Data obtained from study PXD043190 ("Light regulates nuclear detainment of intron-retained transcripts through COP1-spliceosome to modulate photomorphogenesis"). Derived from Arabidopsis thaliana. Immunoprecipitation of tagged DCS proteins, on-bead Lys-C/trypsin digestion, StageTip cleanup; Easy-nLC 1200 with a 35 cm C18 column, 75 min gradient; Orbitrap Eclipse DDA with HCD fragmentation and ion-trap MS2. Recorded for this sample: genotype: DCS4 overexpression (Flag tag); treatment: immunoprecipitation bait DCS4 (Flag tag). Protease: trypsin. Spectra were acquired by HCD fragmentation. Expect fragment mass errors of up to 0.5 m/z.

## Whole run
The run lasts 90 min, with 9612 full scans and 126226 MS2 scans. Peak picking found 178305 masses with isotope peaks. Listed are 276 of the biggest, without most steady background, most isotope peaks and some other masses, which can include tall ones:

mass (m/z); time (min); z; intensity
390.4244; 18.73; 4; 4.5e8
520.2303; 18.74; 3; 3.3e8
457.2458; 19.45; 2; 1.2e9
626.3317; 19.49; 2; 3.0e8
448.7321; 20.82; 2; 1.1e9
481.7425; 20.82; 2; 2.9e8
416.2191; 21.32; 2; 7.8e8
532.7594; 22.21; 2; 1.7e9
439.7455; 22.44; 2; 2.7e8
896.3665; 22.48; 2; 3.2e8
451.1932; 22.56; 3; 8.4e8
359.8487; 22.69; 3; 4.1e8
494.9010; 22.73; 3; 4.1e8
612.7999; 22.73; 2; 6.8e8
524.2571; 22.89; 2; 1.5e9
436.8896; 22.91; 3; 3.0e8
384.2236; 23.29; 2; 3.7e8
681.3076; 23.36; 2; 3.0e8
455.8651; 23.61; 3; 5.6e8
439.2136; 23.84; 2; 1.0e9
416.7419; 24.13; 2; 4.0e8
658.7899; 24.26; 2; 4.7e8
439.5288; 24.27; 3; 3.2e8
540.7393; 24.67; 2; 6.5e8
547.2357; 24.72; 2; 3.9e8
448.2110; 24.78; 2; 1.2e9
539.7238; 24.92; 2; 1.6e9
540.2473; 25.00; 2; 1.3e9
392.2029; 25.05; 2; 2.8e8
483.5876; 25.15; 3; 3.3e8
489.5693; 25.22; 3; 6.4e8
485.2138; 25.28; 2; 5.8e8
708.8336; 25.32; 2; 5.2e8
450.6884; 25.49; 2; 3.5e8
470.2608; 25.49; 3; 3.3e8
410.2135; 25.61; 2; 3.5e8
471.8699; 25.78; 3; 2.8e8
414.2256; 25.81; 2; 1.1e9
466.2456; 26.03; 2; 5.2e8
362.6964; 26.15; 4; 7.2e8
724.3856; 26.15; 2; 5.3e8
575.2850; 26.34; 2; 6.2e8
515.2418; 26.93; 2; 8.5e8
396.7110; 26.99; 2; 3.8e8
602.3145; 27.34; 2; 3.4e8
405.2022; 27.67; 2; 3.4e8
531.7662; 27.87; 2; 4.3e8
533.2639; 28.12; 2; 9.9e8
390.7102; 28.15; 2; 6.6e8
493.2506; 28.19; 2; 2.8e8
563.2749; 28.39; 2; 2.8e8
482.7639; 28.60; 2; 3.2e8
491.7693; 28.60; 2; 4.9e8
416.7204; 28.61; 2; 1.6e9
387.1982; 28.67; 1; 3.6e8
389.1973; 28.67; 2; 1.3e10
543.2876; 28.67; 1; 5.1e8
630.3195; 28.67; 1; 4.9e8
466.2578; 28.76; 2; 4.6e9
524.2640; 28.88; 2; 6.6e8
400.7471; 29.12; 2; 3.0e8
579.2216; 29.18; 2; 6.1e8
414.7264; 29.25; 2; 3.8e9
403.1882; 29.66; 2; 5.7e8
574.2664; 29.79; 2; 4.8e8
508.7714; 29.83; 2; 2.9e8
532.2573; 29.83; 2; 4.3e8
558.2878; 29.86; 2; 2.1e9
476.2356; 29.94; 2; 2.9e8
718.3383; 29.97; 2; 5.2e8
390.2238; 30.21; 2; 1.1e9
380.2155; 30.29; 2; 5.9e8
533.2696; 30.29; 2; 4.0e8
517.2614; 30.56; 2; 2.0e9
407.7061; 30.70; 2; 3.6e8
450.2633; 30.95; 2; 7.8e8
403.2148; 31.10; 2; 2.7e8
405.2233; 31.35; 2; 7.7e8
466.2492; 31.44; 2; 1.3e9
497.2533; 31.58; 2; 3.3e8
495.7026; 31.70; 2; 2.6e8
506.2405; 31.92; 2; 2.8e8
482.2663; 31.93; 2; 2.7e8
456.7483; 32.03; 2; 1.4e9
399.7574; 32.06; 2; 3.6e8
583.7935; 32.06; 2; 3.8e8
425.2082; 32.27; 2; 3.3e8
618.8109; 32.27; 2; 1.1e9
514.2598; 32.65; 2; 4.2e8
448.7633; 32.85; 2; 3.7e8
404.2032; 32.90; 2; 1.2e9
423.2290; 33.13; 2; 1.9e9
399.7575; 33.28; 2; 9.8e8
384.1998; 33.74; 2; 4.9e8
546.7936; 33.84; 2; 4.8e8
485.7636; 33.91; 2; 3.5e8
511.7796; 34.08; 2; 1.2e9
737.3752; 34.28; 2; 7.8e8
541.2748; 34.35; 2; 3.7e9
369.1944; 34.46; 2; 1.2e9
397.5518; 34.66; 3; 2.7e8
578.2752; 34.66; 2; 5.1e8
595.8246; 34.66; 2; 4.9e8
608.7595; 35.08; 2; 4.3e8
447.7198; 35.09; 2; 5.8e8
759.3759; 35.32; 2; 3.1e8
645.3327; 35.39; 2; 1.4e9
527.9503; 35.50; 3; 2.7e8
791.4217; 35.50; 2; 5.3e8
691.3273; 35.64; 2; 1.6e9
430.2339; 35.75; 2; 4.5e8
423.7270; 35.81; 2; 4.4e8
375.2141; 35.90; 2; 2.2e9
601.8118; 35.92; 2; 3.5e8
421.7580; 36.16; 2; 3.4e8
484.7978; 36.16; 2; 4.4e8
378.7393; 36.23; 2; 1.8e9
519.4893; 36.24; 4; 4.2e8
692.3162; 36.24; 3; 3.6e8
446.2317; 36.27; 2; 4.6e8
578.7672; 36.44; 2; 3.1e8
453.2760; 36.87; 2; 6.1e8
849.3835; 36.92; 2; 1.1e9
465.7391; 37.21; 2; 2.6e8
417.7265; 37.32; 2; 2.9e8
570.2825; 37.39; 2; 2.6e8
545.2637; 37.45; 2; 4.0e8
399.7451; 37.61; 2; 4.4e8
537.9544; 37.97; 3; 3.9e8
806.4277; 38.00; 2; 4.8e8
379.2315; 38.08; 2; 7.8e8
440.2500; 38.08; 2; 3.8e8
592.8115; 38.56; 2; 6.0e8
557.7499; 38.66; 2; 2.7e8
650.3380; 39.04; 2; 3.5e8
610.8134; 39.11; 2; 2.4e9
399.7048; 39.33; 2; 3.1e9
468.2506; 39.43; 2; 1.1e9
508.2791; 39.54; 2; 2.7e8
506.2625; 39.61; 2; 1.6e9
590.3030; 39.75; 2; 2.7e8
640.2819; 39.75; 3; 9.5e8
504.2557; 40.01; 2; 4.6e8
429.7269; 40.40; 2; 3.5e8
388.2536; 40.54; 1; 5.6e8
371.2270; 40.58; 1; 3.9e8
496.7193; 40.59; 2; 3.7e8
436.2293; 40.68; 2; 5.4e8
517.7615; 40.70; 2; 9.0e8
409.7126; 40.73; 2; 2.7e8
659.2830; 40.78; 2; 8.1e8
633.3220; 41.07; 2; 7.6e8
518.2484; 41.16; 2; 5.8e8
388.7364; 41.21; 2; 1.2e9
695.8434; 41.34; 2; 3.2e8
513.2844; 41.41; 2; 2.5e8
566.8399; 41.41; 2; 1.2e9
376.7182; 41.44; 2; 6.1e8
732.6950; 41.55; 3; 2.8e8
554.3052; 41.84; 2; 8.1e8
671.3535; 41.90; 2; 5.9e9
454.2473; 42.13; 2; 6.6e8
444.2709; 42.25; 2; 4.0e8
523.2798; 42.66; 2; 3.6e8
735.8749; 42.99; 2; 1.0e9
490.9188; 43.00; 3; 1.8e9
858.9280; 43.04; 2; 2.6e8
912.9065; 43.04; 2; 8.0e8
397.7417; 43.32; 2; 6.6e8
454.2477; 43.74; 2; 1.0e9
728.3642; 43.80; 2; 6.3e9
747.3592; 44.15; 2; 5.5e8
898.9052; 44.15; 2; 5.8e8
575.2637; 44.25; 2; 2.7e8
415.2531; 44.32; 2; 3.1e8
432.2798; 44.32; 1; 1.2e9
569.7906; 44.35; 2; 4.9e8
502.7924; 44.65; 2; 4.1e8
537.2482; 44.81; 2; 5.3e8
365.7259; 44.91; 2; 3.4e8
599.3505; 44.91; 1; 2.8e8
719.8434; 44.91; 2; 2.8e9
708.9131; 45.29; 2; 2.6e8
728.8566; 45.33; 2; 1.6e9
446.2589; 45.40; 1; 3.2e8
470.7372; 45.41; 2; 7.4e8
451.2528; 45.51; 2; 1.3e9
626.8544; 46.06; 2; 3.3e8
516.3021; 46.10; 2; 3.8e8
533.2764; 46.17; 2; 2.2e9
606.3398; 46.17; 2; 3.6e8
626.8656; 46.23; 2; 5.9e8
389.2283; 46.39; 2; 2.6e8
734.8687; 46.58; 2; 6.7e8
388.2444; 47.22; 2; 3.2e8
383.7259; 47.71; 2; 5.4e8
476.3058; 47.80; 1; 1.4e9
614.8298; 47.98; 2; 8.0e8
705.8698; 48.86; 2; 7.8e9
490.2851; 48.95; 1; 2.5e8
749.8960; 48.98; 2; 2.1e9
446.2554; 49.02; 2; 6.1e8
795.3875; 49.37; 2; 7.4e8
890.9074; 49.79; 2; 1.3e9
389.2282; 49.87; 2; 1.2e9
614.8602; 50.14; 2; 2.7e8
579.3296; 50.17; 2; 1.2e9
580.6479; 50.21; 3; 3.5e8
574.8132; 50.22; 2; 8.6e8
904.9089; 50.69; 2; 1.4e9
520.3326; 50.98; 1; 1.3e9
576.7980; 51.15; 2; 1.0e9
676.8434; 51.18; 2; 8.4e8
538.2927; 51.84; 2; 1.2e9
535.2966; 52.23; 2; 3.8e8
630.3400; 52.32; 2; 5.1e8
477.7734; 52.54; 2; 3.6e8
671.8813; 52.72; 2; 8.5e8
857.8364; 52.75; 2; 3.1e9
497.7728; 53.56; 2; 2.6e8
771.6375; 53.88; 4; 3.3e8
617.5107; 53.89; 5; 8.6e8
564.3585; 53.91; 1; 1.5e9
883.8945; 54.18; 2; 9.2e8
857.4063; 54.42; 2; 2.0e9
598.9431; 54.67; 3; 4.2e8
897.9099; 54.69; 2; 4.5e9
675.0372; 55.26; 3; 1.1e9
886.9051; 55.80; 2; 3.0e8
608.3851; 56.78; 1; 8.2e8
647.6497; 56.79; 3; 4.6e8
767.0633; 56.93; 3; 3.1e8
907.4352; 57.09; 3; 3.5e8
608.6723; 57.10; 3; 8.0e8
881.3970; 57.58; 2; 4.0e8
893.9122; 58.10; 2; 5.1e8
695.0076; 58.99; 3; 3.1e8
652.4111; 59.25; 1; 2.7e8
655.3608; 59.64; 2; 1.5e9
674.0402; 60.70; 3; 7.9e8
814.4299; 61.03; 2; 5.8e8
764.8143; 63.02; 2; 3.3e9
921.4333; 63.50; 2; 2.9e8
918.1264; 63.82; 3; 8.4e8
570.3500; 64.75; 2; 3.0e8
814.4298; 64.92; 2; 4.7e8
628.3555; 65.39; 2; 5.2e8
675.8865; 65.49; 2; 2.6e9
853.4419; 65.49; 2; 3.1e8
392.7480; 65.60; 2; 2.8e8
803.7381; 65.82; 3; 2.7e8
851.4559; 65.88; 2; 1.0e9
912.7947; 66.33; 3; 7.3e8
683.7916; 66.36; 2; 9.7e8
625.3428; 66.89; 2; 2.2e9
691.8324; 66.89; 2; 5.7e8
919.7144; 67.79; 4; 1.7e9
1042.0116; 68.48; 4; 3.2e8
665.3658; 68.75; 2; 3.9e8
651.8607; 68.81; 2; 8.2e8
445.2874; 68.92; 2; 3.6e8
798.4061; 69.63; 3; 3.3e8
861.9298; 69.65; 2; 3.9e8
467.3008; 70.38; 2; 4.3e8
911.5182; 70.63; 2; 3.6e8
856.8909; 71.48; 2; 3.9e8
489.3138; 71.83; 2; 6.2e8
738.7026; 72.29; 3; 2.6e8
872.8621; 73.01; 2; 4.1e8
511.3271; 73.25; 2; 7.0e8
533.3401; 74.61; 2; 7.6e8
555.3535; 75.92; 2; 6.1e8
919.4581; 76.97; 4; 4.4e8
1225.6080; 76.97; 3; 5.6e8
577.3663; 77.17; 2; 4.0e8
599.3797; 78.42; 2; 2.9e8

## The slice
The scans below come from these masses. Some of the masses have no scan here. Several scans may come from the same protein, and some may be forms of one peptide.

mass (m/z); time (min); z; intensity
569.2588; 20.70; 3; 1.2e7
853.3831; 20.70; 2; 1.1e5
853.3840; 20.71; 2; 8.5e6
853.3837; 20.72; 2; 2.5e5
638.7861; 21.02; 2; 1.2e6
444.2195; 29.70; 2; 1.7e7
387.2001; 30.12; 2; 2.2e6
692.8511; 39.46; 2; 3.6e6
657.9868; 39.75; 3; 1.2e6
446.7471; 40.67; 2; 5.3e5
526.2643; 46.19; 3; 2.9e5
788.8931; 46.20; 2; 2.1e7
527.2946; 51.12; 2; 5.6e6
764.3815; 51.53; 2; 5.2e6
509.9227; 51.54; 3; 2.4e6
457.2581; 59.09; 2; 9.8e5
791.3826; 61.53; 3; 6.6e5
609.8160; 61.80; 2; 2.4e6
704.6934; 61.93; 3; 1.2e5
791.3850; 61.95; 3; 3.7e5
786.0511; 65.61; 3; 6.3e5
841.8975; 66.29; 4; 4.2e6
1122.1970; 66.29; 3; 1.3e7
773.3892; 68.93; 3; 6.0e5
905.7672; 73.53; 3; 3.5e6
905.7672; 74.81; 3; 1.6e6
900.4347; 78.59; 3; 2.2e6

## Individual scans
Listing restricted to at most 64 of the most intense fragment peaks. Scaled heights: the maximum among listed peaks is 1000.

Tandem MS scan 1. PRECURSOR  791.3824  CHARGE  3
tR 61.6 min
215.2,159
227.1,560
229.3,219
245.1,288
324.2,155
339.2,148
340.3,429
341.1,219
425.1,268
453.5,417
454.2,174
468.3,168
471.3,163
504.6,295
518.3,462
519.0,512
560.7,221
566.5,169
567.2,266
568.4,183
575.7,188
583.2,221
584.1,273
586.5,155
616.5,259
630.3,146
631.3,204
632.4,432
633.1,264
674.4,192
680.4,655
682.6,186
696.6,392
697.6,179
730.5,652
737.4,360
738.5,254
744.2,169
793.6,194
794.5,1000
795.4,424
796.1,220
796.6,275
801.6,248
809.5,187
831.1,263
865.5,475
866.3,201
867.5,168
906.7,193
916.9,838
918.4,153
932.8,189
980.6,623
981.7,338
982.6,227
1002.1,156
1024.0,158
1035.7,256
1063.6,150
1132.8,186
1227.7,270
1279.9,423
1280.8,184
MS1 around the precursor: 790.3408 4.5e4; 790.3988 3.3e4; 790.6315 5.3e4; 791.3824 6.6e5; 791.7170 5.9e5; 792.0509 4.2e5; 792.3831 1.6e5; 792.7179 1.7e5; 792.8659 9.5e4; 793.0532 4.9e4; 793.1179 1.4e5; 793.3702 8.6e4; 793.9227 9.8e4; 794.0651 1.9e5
Peak annotations: 425.1 y3+ +MM[Oxidation]K, 583.2 y5+ +SA, 680.4 y6+ +P, 737.4 y7+ +G, 794.5 y8+ +G, 865.5 y9+ +A, 980.6 y10+ +D, 831.1 y16++, 245.1 b2+ +ED, 471.3 b4+ +PE, 584.1 b5+ +L, 809.5 b7+ +KP, 1035.7 b9+ +IL, 518.3 b9++, 1279.9 b11+ +DE, 227.1 b2-H2O+, 324.2 b3-H2O+, 795.4 y8+ M+1, 866.3 y9+ M+1, 981.7 y10+ M+1, 1280.8 b11+ M+1
Interpretation: EDPELKPILDEIDAGGPSAMM[Oxidation]K - 0.50; EDPELKPILDEIDAGGPSAM[Oxidation]MK - 0.50

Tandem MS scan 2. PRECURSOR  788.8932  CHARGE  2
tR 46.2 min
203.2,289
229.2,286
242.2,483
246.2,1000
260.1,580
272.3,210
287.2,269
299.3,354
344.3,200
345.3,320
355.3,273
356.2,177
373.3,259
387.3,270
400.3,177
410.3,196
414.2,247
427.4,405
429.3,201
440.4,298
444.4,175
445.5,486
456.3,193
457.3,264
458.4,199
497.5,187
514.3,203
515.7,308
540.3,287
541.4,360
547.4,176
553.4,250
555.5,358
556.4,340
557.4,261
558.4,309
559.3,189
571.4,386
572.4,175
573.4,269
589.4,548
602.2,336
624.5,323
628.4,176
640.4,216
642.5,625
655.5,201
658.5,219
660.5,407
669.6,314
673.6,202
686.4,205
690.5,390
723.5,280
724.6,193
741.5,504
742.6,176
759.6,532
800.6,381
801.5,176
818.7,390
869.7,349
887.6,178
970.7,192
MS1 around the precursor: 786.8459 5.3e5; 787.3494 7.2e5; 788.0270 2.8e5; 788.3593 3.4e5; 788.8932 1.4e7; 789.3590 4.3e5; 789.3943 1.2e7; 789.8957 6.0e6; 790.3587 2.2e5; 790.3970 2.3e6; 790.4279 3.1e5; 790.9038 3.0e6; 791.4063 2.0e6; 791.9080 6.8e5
Peak annotations: 246.2 y2+ +LN, 690.5 y7+, 818.7 y8+ +Q, 203.2 b2+ +TT, 260.1 b3+ +G, 373.3 b4+ +L, 660.5 b7+ +TDA, 759.6 b8+ +V, 887.6 b9+ +Q, 242.2 b3-H2O+, 355.3 b4-H2O+, 571.4 b6-H2O+, 642.5 b7-H2O+, 741.5 b8-H2O+, 589.4 y6+ or b6+, 970.7 b10-H2O+ or y10-H2O+, 742.6 b8-H2O+ M+1
Interpretation: TTGLTDAVQTGTGQLN - 0.99

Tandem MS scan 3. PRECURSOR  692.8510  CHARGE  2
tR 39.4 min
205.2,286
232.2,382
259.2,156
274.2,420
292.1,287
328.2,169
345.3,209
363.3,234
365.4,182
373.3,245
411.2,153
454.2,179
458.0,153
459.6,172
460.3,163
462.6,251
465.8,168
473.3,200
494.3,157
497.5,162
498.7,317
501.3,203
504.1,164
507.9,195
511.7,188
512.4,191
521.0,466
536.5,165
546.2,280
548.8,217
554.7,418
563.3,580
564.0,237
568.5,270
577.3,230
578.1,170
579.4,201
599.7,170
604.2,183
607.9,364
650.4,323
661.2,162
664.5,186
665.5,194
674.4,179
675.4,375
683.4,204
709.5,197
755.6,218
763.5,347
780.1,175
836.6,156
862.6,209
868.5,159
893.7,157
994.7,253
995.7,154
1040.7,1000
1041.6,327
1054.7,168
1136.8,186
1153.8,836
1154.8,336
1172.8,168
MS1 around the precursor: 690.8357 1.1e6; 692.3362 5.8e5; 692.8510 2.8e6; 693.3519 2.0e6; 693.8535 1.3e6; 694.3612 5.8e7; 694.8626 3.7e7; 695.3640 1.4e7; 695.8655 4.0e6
Peak annotations: 232.2 y2+ +VN, 345.3 y3+ +L, 459.6 y4+ +N, 994.7 y10+, 205.2 b2+ +FG, 755.6 b8+, 1040.7 b11+ +NGN, 521.0 b11++, 1153.8 b12+ +L, 274.2 b3-H2O+, 373.3 b4-H2O+, 363.3 a4+, 995.7 y10+ M+1, 1041.6 b11+ M+1, 1154.8 b12+ M+1
Interpretation: FGSVGVAHNGNLVN - 0.90

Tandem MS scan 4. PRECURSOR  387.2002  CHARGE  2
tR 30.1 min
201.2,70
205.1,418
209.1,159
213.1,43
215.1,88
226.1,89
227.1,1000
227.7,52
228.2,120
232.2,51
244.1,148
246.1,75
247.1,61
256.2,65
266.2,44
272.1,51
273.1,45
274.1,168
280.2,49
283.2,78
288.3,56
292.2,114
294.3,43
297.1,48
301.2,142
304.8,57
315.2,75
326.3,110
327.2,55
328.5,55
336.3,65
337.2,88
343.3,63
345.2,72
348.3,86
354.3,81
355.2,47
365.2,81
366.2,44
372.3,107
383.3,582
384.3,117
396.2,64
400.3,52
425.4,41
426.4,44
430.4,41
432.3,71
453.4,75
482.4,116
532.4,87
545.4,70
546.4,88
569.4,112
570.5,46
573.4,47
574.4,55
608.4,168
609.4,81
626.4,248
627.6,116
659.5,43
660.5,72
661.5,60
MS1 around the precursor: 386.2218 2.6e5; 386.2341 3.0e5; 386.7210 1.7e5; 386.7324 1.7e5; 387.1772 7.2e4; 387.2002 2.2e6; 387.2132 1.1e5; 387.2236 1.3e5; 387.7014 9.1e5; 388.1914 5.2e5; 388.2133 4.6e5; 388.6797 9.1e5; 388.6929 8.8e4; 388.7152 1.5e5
Peak annotations: 227.1 y2+ +AH, 326.3 y3+ +V, 383.3 y4+ +G, 482.4 y5+ +V, 569.4 y6+ +S, 626.4 y7+ +G, 205.1 b2+ +FG, 292.2 b3+ +S, 209.1 y2-H2O+, 608.4 y7-H2O+, 384.3 y4+ M+1, 570.5 y6+ M+1, 609.4 y7-H2O+ M+1, 627.6 y7+ M+1
Interpretation: FGSVGVAH - 0.99

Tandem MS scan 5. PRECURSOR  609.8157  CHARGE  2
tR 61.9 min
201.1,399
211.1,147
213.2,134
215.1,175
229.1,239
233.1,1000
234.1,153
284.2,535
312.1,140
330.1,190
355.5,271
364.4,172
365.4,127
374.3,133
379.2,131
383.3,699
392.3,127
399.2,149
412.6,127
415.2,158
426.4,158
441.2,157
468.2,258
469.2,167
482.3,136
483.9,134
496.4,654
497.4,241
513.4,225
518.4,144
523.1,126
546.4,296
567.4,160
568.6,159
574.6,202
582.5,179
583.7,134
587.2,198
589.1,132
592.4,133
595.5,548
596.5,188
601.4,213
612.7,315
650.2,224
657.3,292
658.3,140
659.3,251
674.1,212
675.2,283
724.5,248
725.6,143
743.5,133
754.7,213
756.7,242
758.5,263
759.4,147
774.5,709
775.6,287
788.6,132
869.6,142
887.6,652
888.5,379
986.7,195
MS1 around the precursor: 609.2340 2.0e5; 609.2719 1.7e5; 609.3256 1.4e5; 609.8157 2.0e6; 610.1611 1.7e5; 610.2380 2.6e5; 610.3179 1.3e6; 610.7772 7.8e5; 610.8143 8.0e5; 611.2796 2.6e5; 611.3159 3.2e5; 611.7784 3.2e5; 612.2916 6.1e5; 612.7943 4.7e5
Peak annotations: 233.1 y2+ +VD, 229.1 b2+ +EV, 392.3 b3+ +Y, 546.4 b5+ +PG, 675.2 b6+ +E, 774.5 b7+ +V, 887.6 b8+ +L, 986.7 b9+ +V, 211.1 b2-H2O+, 374.3 b3-H2O+, 657.3 b6-H2O+, 201.1 a2+, 658.3 b6-H2O+ M+1, 775.6 b7+ M+1, 888.5 b8+ M+1
Interpretation: EVYPGEVLVVD - 0.98

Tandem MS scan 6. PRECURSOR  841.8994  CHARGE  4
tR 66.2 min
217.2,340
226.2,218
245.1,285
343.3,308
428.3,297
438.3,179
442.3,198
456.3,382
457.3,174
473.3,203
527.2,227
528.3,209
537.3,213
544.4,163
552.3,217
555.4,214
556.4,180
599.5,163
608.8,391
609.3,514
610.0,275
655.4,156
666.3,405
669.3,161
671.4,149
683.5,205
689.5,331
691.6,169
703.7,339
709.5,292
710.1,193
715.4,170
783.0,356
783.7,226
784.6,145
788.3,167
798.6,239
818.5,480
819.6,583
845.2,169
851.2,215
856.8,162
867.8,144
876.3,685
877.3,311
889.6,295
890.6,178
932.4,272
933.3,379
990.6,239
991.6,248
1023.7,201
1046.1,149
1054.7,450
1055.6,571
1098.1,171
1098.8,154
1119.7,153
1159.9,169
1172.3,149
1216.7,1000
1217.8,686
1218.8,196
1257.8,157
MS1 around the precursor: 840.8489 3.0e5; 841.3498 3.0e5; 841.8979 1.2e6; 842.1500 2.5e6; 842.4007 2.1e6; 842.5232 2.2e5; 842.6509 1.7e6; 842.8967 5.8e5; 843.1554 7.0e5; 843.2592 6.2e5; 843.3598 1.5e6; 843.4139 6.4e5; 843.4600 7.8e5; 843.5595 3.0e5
Peak annotations: 552.3 y4+, 689.5 y5+ +H, 818.5 y6+ +E, 889.6 y7+ +A, 990.6 y8+ +T, 1119.7 y9+ +E, 1216.7 y10+ +P, 608.8 y10++, 709.5 y12++ +SN, 783.0 y13++ +F, 876.3 y15++ +DA, 932.4 y16++ +L, 1054.7 y18++ +PF, 703.7 y18+++, 1098.1 y19++ +S, 343.3 b4+, 456.3 b5+ +L, 555.4 b6+ +V, 683.5 b7+ +Q, 798.6 b8+ +D, 1023.7 b10+ +PQ, 1257.8 b12+ +M[Oxidation]S, 671.4 y5-H2O+ or y17+++, 856.8 b16-H2O++ or y22+++, 890.6 y7+ M+1, 1217.8 y10+ M+1
Interpretation: LGTALVQDPQM[Oxidation]SPFLDAFSNPETAEHFTER - 0.99

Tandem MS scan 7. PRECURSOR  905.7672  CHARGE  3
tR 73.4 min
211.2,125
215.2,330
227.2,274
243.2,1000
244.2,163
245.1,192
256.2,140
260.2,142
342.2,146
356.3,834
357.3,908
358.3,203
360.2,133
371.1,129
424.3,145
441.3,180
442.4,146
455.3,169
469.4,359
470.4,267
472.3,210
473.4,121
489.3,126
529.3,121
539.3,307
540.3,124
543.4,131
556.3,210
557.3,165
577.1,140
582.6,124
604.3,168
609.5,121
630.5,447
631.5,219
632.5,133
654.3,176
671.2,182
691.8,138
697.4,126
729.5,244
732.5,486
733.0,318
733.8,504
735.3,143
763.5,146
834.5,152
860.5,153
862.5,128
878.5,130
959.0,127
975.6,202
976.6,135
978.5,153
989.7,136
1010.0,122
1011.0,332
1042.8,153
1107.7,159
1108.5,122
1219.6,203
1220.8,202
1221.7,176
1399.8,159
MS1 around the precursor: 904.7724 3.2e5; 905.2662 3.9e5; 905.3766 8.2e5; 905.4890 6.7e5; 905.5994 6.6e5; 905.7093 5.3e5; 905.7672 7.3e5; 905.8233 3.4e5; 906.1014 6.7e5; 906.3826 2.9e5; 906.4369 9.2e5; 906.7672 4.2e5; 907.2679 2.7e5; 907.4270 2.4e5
Peak annotations: 260.2 y2+ +IK, 357.3 y3+ +P, 472.3 y4+ +D, 543.4 y5+ +A, 630.5 y6+ +S, 729.5 y7+ +V, 860.5 y8+ +M, 975.6 y9+ +D, 1219.6 y11+ +DE, 732.5 y13++ +PM[Oxidation], 1010.0 y18++, 243.2 b2+ +IE, 356.3 b3+ +L, 469.4 b4+ +L, 582.6 b5+ +I, 697.4 b6+ +D, 215.2 a2+, 358.3 y3+ M+1, 631.5 y6+ M+1, 976.6 y9+ M+1
Interpretation: IELLIDPGTWNPM[Oxidation]DEDMVSADPIK - 0.99

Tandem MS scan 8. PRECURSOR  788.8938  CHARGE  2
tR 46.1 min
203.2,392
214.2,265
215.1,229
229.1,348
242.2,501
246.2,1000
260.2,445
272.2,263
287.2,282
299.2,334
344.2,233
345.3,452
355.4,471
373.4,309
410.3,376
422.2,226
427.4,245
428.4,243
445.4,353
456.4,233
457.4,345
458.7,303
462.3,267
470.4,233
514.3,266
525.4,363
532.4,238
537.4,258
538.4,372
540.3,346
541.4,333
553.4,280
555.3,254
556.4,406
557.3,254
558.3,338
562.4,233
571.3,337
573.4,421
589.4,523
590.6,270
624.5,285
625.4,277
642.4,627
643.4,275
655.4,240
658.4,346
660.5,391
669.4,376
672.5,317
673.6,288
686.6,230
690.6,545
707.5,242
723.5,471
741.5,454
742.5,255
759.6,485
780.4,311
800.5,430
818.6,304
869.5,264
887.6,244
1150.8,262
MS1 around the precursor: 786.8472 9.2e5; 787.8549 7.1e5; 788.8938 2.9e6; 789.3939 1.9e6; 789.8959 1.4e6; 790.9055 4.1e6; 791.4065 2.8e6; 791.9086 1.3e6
The same precursor as scan 2 and at about the same time. The peaks in common include that scan's b3+, b4+, b7+, b8+, b9+, y2+, y7+ and y8+.
Peak annotations: 246.2 y2+ +LN, 532.4 y5+ +TGQ, 690.6 y7+ +TG, 818.6 y8+ +Q, 203.2 b2+ +TT, 260.2 b3+ +G, 373.4 b4+ +L, 660.5 b7+ +TDA, 759.6 b8+ +V, 887.6 b9+ +Q, 514.3 y5-H2O+, 242.2 b3-H2O+, 355.4 b4-H2O+, 456.4 b5-H2O+, 571.3 b6-H2O+, 642.4 b7-H2O+, 741.5 b8-H2O+, 869.5 b9-H2O+, 589.4 y6+ or b6+, 643.4 b7-H2O+ M+1, 742.5 b8-H2O+ M+1
Interpretation: TTGLTDAVQTGTGQLN - 0.99

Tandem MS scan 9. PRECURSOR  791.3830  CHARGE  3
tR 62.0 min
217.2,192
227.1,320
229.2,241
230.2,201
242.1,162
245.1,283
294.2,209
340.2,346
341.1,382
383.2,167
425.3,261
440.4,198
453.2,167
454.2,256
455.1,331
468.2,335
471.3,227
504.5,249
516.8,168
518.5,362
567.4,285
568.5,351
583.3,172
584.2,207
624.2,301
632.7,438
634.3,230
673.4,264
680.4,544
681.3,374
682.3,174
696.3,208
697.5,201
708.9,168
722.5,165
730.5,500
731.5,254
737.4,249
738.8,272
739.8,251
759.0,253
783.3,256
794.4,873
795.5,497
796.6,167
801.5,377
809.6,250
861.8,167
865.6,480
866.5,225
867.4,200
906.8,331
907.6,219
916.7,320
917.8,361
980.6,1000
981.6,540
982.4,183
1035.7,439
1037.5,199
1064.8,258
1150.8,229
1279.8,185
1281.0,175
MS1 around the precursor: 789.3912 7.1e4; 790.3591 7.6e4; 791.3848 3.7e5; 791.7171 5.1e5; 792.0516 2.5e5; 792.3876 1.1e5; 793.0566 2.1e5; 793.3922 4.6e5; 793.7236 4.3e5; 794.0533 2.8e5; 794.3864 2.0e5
Peak annotations: 294.2 y2+ +M[Oxidation]K, 425.3 y3+ +M, 583.3 y5+ +SA, 680.4 y6+ +P, 341.1 y6++, 737.4 y7+ +G, 794.4 y8+ +G, 865.6 y9+ +A, 980.6 y10+ +D, 1064.8 y20++, 245.1 b2+ +ED, 471.3 b4+ +PE, 584.2 b5+ +L, 1035.7 b9+, 518.5 b9++, 1150.8 b10+ +D, 1279.8 b11+ +E, 227.1 b2-H2O+, 217.2 a2+, 809.6 b7+ or b15-H2O++, 795.5 y8+ M+1, 866.5 y9+ M+1, 981.6 y10+ M+1, 1281.0 b11+ M+1
Interpretation: EDPELKPILDEIDAGGPSAMM[Oxidation]K - 0.65; EDPELKPILDEIDAGGPSAM[Oxidation]MK - 0.30

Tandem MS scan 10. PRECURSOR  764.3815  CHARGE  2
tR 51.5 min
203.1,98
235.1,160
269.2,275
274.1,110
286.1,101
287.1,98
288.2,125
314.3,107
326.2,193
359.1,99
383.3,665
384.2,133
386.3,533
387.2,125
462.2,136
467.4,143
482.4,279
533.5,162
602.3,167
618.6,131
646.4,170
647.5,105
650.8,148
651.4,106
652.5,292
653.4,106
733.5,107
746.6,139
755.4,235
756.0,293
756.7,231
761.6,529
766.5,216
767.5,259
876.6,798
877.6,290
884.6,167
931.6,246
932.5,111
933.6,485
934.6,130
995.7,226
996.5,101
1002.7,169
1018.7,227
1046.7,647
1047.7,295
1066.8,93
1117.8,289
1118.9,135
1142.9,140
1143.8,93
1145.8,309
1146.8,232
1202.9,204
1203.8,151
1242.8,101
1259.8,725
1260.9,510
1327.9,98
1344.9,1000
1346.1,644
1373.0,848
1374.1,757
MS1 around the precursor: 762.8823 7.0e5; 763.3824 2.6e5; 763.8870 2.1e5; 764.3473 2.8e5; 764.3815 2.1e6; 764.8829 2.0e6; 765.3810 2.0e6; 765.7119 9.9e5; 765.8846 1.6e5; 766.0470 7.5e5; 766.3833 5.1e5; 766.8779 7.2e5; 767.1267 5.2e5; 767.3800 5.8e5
Peak annotations: 269.2 y2+ +IH, 326.2 y3+ +G, 383.3 y4+ +G, 482.4 y5+ +V, 652.5 y7+ +GL, 767.5 y8+ +D, 995.7 y10+ +ID, 1142.9 y11+ +F, 386.3 b4+, 533.5 b5+ +F, 646.4 b6+ +I, 761.6 b7+ +D, 876.6 b8+ +D, 933.6 b9+ +G, 1046.7 b10+ +L, 1145.8 b11+ +V, 1202.9 b12+ +G, 1259.8 b13+ +G, 1373.0 b14+ +I, 1242.8 b13-NH3+, 618.6 a6+, 755.4 precursor-H2O++, 384.2 y4+ M+1, 387.2 b4+ M+1, 653.4 y7+ M+1, 877.6 b8+ M+1, 934.6 b9+ M+1, 996.5 y10+ M+1, 1047.7 b10+ M+1, 1143.8 y11+ M+1, 1146.8 b11+ M+1, 1203.8 b12+ M+1, 1260.9 b13+ M+1, 1374.1 b14+ M+1
Interpretation: RGGDFIDDGLVGGIH - 0.99

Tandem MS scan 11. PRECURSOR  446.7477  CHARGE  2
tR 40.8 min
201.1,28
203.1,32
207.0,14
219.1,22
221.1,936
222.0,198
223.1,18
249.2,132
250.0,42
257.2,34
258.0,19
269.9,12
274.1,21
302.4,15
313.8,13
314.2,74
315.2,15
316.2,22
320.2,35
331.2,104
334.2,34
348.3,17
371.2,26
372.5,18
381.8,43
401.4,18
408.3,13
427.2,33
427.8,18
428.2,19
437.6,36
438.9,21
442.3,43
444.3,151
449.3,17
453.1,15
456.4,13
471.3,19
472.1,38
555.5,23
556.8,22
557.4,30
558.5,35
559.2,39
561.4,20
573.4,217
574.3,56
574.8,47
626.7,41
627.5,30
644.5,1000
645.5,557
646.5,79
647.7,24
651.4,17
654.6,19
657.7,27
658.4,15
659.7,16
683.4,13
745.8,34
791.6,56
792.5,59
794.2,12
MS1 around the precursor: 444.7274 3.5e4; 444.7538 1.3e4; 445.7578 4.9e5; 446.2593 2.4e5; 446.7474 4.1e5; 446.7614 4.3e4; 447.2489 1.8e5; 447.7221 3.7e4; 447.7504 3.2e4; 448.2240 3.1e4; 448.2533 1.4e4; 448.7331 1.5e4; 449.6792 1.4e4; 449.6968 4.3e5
Peak annotations: 331.2 y3+ +GVR, 444.3 y4+ +L, 573.4 y5+ +E, 644.5 y6+ +A, 791.6 y7+ +F, 249.2 b2+ +TF, 320.2 b3+ +A, 257.2 y2-NH3+, 221.1 a2+, 574.3 y5+ M+1, 645.5 y6+ M+1
Interpretation: TFAELGVR - 0.99

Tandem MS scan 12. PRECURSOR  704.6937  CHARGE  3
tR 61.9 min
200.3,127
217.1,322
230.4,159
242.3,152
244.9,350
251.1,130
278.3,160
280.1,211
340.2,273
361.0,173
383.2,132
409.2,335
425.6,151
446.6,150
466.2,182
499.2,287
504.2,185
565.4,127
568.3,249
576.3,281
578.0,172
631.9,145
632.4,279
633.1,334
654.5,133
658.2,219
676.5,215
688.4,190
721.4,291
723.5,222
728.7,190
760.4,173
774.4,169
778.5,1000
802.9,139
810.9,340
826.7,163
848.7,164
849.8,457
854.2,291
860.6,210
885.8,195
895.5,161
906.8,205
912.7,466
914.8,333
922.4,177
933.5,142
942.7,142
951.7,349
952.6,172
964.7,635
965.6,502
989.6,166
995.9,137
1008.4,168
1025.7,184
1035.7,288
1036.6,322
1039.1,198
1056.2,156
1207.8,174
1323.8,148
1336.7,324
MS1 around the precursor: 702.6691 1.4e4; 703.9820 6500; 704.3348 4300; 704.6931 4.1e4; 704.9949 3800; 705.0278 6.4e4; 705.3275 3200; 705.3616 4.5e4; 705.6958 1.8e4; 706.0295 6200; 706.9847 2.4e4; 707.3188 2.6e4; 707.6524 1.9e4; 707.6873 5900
Peak annotations: 278.3 y2+ +MK, 409.2 y3+ +M, 721.4 y7+, 778.5 y8+ +G, 849.8 y9+ +A, 964.7 y10+ +D, 1008.4 y19++, 340.2 b3+ +PEL, 565.4 b5+ +KP, 1035.7 b9+, 632.4 b11++ +ID, 760.4 y8-H2O+, 774.4 y15++ or b7-NH3+
Interpretation: PELKPILDEIDAGGPSAMMK - 0.99

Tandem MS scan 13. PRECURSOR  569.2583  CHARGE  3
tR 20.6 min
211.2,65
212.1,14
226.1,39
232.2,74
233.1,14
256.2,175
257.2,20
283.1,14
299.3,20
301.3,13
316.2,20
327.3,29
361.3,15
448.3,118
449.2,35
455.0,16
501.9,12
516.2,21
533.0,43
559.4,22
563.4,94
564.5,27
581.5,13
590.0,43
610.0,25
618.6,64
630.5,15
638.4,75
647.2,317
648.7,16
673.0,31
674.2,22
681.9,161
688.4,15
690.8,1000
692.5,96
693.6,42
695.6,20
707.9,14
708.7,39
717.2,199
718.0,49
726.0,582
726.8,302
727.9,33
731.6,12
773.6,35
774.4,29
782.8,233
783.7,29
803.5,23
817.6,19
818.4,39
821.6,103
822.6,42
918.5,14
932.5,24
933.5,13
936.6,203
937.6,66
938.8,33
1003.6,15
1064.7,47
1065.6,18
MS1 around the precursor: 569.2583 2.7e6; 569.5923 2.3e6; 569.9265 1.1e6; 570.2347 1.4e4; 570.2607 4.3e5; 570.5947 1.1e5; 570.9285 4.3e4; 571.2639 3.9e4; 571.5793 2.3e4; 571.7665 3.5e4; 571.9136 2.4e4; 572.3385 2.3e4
Peak annotations: 232.2 y2+ +GR, 448.3 y4+ +SE, 563.4 y5+ +D, 692.5 y6+ +E, 821.6 y7+ +E, 936.6 y8+ +D, 1064.7 y9+ +K, 533.0 y9++, 590.0 y10++ +N, 618.6 y11++ +G, 647.2 y12++ +G, 690.8 y13++ +S, 726.0 y14++ +A, 782.8 y15++ +L, 256.2 b3+ +AAL, 327.3 b4+ +A, 803.5 y7-H2O+, 717.2 y14-H2O++, 449.2 y4+ M+1, 564.5 y5+ M+1, 693.6 y6+ M+1, 822.6 y7+ M+1, 937.6 y8+ M+1, 1065.6 y9+ M+1
Interpretation: AALASGGNKDEEDSEGR - 0.99

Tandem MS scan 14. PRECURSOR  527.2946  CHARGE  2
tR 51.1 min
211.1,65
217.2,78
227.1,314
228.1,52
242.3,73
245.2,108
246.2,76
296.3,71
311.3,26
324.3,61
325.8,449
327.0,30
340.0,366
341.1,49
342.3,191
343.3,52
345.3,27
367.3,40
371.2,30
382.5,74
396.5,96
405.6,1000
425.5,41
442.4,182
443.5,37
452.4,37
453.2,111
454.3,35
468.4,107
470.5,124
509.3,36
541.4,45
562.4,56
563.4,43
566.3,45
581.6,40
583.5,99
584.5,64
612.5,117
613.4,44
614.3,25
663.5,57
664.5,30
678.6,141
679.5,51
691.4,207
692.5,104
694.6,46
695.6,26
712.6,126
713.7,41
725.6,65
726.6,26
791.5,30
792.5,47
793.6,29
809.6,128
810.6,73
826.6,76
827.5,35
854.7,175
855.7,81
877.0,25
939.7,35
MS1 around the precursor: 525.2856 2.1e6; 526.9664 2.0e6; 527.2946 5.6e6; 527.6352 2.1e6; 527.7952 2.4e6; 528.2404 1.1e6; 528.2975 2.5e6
Peak annotations: 470.5 y4+, 583.5 y5+ +L, 712.6 y6+ +E, 809.6 y7+ +P, 245.2 b2+ +ED, 227.1 b2-H2O+, 324.3 b3-H2O+, 453.2 b4-H2O+, 566.3 b5-H2O+, 791.5 b7-H2O+, 217.2 a2+, 342.3 b3+ or y3+, 396.5 y7-H2O++ or b7-H2O++, 405.6 y7++ or b7++, 454.3 b4-H2O+ M+1, 713.7 y6+ M+1, 810.6 y7+ M+1
Interpretation: EDPELKPIL - 0.99

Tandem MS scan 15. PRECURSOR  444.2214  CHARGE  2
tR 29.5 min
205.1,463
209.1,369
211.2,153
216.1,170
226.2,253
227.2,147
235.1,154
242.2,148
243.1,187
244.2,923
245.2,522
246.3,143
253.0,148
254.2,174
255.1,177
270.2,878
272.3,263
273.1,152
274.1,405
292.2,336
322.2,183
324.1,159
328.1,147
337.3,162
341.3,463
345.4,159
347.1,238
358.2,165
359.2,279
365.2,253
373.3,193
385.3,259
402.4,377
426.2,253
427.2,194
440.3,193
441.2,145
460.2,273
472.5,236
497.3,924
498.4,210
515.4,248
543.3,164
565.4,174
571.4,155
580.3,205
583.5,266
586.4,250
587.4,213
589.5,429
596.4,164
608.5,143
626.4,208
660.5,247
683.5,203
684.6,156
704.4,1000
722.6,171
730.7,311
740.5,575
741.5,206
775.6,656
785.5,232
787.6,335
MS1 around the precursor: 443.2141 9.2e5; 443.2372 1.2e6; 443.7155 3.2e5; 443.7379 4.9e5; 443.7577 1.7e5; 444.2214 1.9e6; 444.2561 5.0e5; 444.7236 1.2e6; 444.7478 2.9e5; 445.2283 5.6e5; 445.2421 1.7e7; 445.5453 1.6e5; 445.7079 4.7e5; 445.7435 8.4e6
Against scan 4, the neutral mass is about 114.04 Da heavier. The peaks in common include scan 4's b2+ and b3+. Moved by the same mass: that scan's y2+ to 341.3 (y3+ here), y3+ to 440.3 (y4+ here), y4+ to 497.3 (y5+ here), y5+ to 596.4 (y6+ here), y6+ to 683.5 (y7+ here).
Peak annotations: 270.2 y2+ +HN, 341.3 y3+ +A, 440.3 y4+ +V, 497.3 y5+ +G, 596.4 y6+ +V, 683.5 y7+ +S, 740.5 y8+ +G, 205.1 b2+ +FG, 292.2 b3+ +S, 373.3 b4-H2O+, 498.4 y5+ M+1, 741.5 y8+ M+1
Interpretation: FGSVGVAHN - 0.99

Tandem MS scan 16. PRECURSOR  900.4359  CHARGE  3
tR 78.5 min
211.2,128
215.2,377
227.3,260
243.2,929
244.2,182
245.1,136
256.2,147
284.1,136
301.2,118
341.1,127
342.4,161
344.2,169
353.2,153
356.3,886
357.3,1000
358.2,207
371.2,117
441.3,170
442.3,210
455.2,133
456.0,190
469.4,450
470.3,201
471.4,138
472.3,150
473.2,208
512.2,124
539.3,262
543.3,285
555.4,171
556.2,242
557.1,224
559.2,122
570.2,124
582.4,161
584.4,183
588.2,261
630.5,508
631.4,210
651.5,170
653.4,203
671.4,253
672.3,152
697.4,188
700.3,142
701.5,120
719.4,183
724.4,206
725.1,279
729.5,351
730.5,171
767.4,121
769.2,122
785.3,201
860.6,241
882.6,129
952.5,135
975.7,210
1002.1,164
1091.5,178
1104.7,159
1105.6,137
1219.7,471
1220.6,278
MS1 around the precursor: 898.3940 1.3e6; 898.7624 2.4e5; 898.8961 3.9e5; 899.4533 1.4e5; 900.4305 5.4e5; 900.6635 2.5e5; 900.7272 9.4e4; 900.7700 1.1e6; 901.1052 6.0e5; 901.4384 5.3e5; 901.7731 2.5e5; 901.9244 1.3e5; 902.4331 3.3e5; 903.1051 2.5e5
Against scan 7, the neutral mass is about 15.99 Da lighter. Shared peaks include scan 7's y3+, y4+, y5+, y6+, y7+, y8+, y9+ and y11+. Shifted by that mass, divided by the ion's charge: that scan's y13++ to 724.4, y18++ to 1002.1.
Peak annotations: 357.3 y3+ +PIK, 472.3 y4+ +D, 543.3 y5+ +A, 630.5 y6+ +S, 729.5 y7+ +V, 860.6 y8+ +M, 975.7 y9+ +D, 1104.7 y10+ +E, 1219.7 y11+ +D, 724.4 y13++ +PM, 1002.1 y18++, 243.2 b2+ +IE, 356.3 b3+ +L, 469.4 b4+ +L, 582.4 b5+ +I, 697.4 b6+ +D, 215.2 a2+, 358.2 y3+ M+1, 631.4 y6+ M+1, 730.5 y7+ M+1, 1105.6 y10+ M+1
Interpretation: IELLIDPGTWNPMDEDMVSADPIK - 0.99

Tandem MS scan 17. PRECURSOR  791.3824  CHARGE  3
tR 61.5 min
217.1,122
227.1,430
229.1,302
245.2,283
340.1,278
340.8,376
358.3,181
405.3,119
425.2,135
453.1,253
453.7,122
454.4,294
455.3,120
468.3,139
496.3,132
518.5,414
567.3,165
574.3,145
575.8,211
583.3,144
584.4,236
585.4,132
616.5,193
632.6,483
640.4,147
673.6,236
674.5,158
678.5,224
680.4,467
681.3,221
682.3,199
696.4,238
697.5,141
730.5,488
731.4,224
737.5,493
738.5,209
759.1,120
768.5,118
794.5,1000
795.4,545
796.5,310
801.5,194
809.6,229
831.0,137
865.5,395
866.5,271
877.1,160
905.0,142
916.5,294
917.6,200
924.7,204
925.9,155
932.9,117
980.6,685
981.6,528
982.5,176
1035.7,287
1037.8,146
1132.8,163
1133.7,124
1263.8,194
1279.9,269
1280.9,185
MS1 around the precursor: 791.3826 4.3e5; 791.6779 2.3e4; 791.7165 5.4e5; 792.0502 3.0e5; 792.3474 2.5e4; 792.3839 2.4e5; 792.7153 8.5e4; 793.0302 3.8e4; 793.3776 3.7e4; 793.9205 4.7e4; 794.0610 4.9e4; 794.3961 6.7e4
Peak annotations: 425.2 y3+ +M[Oxidation]MK, 496.3 y4+ +A, 583.3 y5+ +S, 680.4 y6+ +P, 340.8 y6++, 737.5 y7+ +G, 794.5 y8+ +G, 865.5 y9+ +A, 980.6 y10+ +D, 831.0 y16++, 245.2 b2+ +ED, 584.4 b5+ +PEL, 405.3 b7++ +KP, 1035.7 b9+ +IL, 518.5 b9++, 1279.9 b11+ +DE, 640.4 b11++, 1132.8 b10-H2O+, 809.6 b15-H2O++ or b7+, 681.3 y6+ M+1, 738.5 y7+ M+1, 795.4 y8+ M+1, 866.5 y9+ M+1, 981.6 y10+ M+1, 1280.9 b11+ M+1
Interpretation: EDPELKPILDEIDAGGPSAM[Oxidation]MK - 0.50; EDPELKPILDEIDAGGPSAMM[Oxidation]K - 0.50

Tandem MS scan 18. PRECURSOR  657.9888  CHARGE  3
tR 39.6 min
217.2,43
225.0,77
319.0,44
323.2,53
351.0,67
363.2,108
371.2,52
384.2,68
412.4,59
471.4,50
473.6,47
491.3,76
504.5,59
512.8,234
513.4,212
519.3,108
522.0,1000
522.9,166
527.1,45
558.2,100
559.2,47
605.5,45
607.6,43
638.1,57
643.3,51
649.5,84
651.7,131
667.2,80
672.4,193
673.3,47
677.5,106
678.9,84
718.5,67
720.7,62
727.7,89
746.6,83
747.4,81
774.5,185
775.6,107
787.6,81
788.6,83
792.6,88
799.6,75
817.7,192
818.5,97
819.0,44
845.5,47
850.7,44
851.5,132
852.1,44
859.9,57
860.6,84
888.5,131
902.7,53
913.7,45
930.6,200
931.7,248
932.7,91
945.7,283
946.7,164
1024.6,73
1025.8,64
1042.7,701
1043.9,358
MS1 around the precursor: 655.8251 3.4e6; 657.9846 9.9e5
Peak annotations: 471.4 y4+, 558.2 y5+ +S, 672.4 y6+ +N, 787.6 y7+ +D, 888.5 y8+ +T, 945.7 y9+ +G, 1042.7 y10+ +P, 522.0 y10++, 678.9 y14++, 727.7 y15++ +P, 519.3 b6+, 817.7 b10+, 930.6 b11+ +L, 1024.6 y10-H2O+, 559.2 y5+ M+1, 673.3 y6+ M+1, 818.5 b10+ M+1, 946.7 y9+ M+1, 1043.9 y10+ M+1
Interpretation: VGPPPAPSGGLPGTDNSD[Dehydrated]QAR - 0.65; VGPPPAPSGGLPGTDNS[Dehydrated]DQAR - 0.10; VGPPPAPSGGLPGTD[Dehydrated]NSDQAR - 0.05

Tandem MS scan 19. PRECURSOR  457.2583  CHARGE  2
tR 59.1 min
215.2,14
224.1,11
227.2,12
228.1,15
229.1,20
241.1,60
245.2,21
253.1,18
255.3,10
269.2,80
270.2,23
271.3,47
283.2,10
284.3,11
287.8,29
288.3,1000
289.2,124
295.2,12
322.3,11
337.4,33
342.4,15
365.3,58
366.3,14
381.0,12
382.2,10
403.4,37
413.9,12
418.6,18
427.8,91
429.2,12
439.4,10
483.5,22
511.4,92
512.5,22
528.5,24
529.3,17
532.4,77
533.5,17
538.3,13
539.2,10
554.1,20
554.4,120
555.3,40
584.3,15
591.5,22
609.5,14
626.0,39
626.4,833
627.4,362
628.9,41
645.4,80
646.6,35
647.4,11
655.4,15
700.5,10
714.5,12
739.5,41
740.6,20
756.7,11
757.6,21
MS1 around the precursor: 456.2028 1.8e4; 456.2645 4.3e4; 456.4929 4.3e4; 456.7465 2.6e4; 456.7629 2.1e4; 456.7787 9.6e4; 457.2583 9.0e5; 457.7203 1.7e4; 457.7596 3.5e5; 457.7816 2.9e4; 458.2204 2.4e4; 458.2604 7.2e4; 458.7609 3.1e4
Peak annotations: none
Interpretation: no confident match

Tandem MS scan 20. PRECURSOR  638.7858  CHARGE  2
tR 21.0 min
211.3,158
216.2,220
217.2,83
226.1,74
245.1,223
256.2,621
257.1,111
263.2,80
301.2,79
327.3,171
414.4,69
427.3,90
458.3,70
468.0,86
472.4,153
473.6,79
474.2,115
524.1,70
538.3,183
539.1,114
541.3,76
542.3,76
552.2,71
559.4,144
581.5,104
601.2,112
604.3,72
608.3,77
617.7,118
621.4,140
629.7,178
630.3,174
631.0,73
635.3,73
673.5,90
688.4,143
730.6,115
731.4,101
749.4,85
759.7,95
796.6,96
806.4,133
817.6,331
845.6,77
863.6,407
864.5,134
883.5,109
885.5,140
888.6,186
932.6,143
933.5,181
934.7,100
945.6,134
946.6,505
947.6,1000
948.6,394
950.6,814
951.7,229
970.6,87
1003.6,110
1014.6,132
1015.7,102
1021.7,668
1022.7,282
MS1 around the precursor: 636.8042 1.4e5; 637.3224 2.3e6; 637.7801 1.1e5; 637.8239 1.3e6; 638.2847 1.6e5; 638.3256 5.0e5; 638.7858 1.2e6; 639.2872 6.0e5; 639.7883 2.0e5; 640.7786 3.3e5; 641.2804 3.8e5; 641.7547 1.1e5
Against scan 13, the neutral mass is about 429.20 Da lighter. Shared peaks include that scan's b3+ and b4+. Moved by the same mass: that scan's y6+ to 263.2 (y2+ here), y9+ to 635.3 (y5+ here).
Peak annotations: 263.2 y2+ +ED, 635.3 y5+ +KDE, 749.4 y6+ +N, 806.4 y7+ +G, 863.6 y8+ +G, 950.6 y9+ +S, 1021.7 y10+ +A, 256.2 b3+ +AAL, 327.3 b4+ +A, 414.4 b5+ +S, 885.5 b10+, 1014.6 b11+ +E, 845.6 y8-H2O+, 932.6 y9-H2O+, 933.5 y9-NH3+, 1003.6 y10-H2O+, 864.5 y8+ M+1, 934.7 y9-NH3+ M+1, 951.7 y9+ M+1, 1015.7 b11+ M+1, 1022.7 y10+ M+1
Interpretation: AALASGGNKDEED - 0.99

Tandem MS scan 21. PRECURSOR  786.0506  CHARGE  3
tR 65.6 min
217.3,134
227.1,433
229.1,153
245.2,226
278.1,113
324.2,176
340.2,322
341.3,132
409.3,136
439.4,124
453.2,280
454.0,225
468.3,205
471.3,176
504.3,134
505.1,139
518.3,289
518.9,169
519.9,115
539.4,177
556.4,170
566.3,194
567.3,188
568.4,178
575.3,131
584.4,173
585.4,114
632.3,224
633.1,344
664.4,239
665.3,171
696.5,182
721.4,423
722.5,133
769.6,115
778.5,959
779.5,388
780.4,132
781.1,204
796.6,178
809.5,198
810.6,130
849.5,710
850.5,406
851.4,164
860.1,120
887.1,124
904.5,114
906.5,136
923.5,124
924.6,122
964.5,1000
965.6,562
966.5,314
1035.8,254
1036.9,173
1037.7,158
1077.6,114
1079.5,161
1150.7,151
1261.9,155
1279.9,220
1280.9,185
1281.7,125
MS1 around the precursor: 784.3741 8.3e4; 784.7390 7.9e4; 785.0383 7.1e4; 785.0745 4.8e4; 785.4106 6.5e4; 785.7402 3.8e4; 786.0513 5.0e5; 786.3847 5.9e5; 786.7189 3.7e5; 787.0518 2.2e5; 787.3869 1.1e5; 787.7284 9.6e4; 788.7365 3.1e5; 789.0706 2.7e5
Relative to scan 12, this peptide measures about 244.07 Da heavier. Shared peaks include that scan's y2+, y3+, y7+, y8+, y9+ and y10+. Shifted by that mass: that scan's b3+ to 584.4 (b5+ here), b5+ to 809.5 (b7+ here), b9+ to 1279.9 (b11+ here).
Peak annotations: 278.1 y2+ +MK, 409.3 y3+ +M, 664.4 y6+ +PSA, 721.4 y7+ +G, 778.5 y8+ +G, 849.5 y9+ +A, 964.5 y10+ +D, 1077.6 y11+ +I, 539.4 y11++, 245.2 b2+ +ED, 471.3 b4+ +PE, 584.4 b5+ +L, 809.5 b7+ +KP, 1035.8 b9+ +IL, 1150.7 b10+ +D, 1279.9 b11+ +E, 324.2 b3-H2O+, 566.3 b5-H2O+, 904.5 b8-H2O+, 781.1 b14-H2O++, 217.3 a2+, 556.4 a5+, 722.5 y7+ M+1, 779.5 y8+ M+1, 810.6 b7+ M+1, 850.5 y9+ M+1, 965.6 y10+ M+1, 1036.9 b9+ M+1, 1280.9 b11+ M+1
Interpretation: EDPELKPILDEIDAGGPSAMMK - 0.99

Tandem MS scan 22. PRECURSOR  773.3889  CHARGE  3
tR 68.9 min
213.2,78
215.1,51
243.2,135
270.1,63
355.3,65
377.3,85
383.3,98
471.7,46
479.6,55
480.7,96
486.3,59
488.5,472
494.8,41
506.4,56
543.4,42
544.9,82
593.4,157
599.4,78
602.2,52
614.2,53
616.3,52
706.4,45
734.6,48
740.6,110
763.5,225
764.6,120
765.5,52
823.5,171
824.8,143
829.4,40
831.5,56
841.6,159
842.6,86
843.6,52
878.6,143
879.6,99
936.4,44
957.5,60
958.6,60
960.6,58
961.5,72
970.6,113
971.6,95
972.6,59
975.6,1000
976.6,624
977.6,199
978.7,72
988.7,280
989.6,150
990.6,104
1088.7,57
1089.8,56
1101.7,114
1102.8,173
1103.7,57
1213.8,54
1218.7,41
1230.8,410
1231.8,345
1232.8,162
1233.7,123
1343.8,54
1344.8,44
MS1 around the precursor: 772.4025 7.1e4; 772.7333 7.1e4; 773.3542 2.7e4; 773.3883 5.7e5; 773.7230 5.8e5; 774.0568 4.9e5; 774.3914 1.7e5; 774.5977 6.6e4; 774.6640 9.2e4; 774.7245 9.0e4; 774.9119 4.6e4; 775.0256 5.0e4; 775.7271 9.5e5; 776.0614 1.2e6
Peak annotations: 377.3 y3+ +TEK, 506.4 y4+ +E, 706.4 y6+ +LS, 763.5 y7+ +G, 878.6 y8+ +D, 975.6 y9+ +P, 488.5 y9++, 1088.7 y10+ +I, 544.9 y10++, 383.3 b4+, 740.6 b7+ +PLF, 841.6 b8+ +T, 988.7 b9+ +F, 494.8 b9++, 1101.7 b10+ +L, 1230.8 b11+ +E, 1343.8 b12+ +I, 957.5 y9-H2O+, 823.5 b8-H2O+, 970.6 b9-H2O+, 355.3 a4+, 593.4 y5+ or b6+, 764.6 y7+ M+1, 842.6 b8+ M+1, 879.6 y8+ M+1, 976.6 y9+ M+1, 989.6 b9+ M+1, 1231.8 b11+ M+1, 1344.8 b12+ M+1
Interpretation: ASSHPLFTFLEIPDGLSETEK - 0.99

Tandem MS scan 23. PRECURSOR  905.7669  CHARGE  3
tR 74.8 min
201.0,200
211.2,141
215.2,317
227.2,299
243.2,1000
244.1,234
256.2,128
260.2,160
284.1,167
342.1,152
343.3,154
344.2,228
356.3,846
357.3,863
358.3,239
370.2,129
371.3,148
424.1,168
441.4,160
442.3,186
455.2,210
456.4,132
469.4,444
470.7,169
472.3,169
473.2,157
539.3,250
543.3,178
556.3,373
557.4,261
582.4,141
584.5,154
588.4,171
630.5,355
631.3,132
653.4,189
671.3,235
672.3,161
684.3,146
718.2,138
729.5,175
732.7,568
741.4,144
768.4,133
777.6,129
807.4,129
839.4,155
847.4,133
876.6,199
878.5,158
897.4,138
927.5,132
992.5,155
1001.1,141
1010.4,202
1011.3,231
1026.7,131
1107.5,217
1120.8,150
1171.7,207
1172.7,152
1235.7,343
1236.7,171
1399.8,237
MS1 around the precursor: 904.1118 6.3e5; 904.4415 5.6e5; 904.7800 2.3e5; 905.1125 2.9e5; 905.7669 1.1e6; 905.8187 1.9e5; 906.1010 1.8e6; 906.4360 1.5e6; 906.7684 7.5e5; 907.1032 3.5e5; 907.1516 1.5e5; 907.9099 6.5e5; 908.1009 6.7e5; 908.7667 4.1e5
The same precursor as scan 7. A modification may sit on another residue here, which would move the fragments between the two sites. Recurring here: that scan's y2+, y3+, y4+, y5+, y6+, y7+, y13++ and y18++.
Peak annotations: 260.2 y2+ +IK, 357.3 y3+ +P, 472.3 y4+ +D, 543.3 y5+ +A, 630.5 y6+ +S, 729.5 y7+ +V, 876.6 y8+ +M[Oxidation], 1235.7 y11+ +DED, 732.7 y13++ +PM, 1010.4 y18++, 243.2 b2+ +IE, 356.3 b3+ +L, 469.4 b4+ +L, 582.4 b5+ +I, 1001.1 y18-H2O++, 215.2 a2+, 441.4 a4+, 1120.8 b10-H2O+ or y10+, 358.3 y3+ M+1, 631.3 y6+ M+1, 1236.7 y11+ M+1
Interpretation: IELLIDPGTWNPMDEDM[Oxidation]VSADPIK - 0.90; IELLIDPGTWNPM[Oxidation]DEDMVSADPIK - 0.05

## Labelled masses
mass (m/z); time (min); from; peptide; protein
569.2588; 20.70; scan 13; AALASGGNKDEEDSEGR; AKR2A (or a close relative)
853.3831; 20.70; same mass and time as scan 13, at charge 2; AALASGGNKDEEDSEGR; AKR2A (or a close relative)
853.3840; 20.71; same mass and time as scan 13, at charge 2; AALASGGNKDEEDSEGR; AKR2A (or a close relative)
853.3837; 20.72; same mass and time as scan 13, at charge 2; AALASGGNKDEEDSEGR; AKR2A (or a close relative)
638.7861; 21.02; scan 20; AALASGGNKDEED; AKR2A (or a close relative)
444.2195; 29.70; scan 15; FGSVGVAHN; ASE2
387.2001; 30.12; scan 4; FGSVGVAH; ASE2
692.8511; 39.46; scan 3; FGSVGVAHNGNLVN; ASE2
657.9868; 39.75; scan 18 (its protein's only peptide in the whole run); VGPPPAPSGGLPGTDNSD[Dehydrated]QAR (site uncertain); 16 kDa subunit of oxygen evolving system of photosystem II (A0A178UY46) (rests on one peptide)
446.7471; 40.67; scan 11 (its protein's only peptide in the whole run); TFAELGVR; RH10 (rests on one peptide)
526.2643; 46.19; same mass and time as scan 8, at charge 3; TTGLTDAVQTGTGQLN; accD
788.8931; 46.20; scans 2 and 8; TTGLTDAVQTGTGQLN; accD
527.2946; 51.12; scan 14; EDPELKPIL; AKR2A (or a close relative)
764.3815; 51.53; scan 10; RGGDFIDDGLVGGIH; ASE2
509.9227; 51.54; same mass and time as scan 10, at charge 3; RGGDFIDDGLVGGIH; ASE2
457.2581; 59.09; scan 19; not assigned; -
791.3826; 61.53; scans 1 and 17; EDPELKPILDEIDAGGPSAM[Oxidation]MK (site uncertain); AKR2A
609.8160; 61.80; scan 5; EVYPGEVLVVD; ASE2 (or a close relative)
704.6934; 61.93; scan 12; PELKPILDEIDAGGPSAMMK; AKR2A
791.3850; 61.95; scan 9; EDPELKPILDEIDAGGPSAMM[Oxidation]K (site uncertain); AKR2A
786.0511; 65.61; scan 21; EDPELKPILDEIDAGGPSAMMK; AKR2A
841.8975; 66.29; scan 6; LGTALVQDPQM[Oxidation]SPFLDAFSNPETAEHFTER; AKR2A
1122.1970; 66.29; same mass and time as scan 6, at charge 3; LGTALVQDPQM[Oxidation]SPFLDAFSNPETAEHFTER; AKR2A
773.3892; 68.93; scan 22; ASSHPLFTFLEIPDGLSETEK; UGT76C5
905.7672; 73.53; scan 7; IELLIDPGTWNPM[Oxidation]DEDMVSADPIK; accD
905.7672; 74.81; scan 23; IELLIDPGTWNPMDEDM[Oxidation]VSADPIK (site uncertain); accD
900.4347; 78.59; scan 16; IELLIDPGTWNPMDEDMVSADPIK; accD

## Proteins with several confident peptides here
- Scans 1, 6, 9, 12, 13, 14, 17, 20 and 21: 6 peptides of Ankyrin repeat domain-containing protein 2A (AKR2A, Q9SAR5). These scans cover residues 122-151, 157-178 and 236-252 of its 342 residues. 3 of the peptides could also come from a close relative.
- Scans 2, 7, 8, 16 and 23: 2 peptides of Acetyl-coenzyme A carboxylase carboxyl transferase subunit beta, chloroplastic (accD, P56765). These scans cover residues 262-285 and 303-318 of its 488 residues.
- Scans 3, 4, 5, 10 and 15: 5 peptides of Amidophosphoribosyltransferase 2, chloroplastic (ASE2, Q9STG9). These scans cover residues 180-193, 295-305 and 539-553 of its 561 residues. 1 of the peptides could also come from a close relative.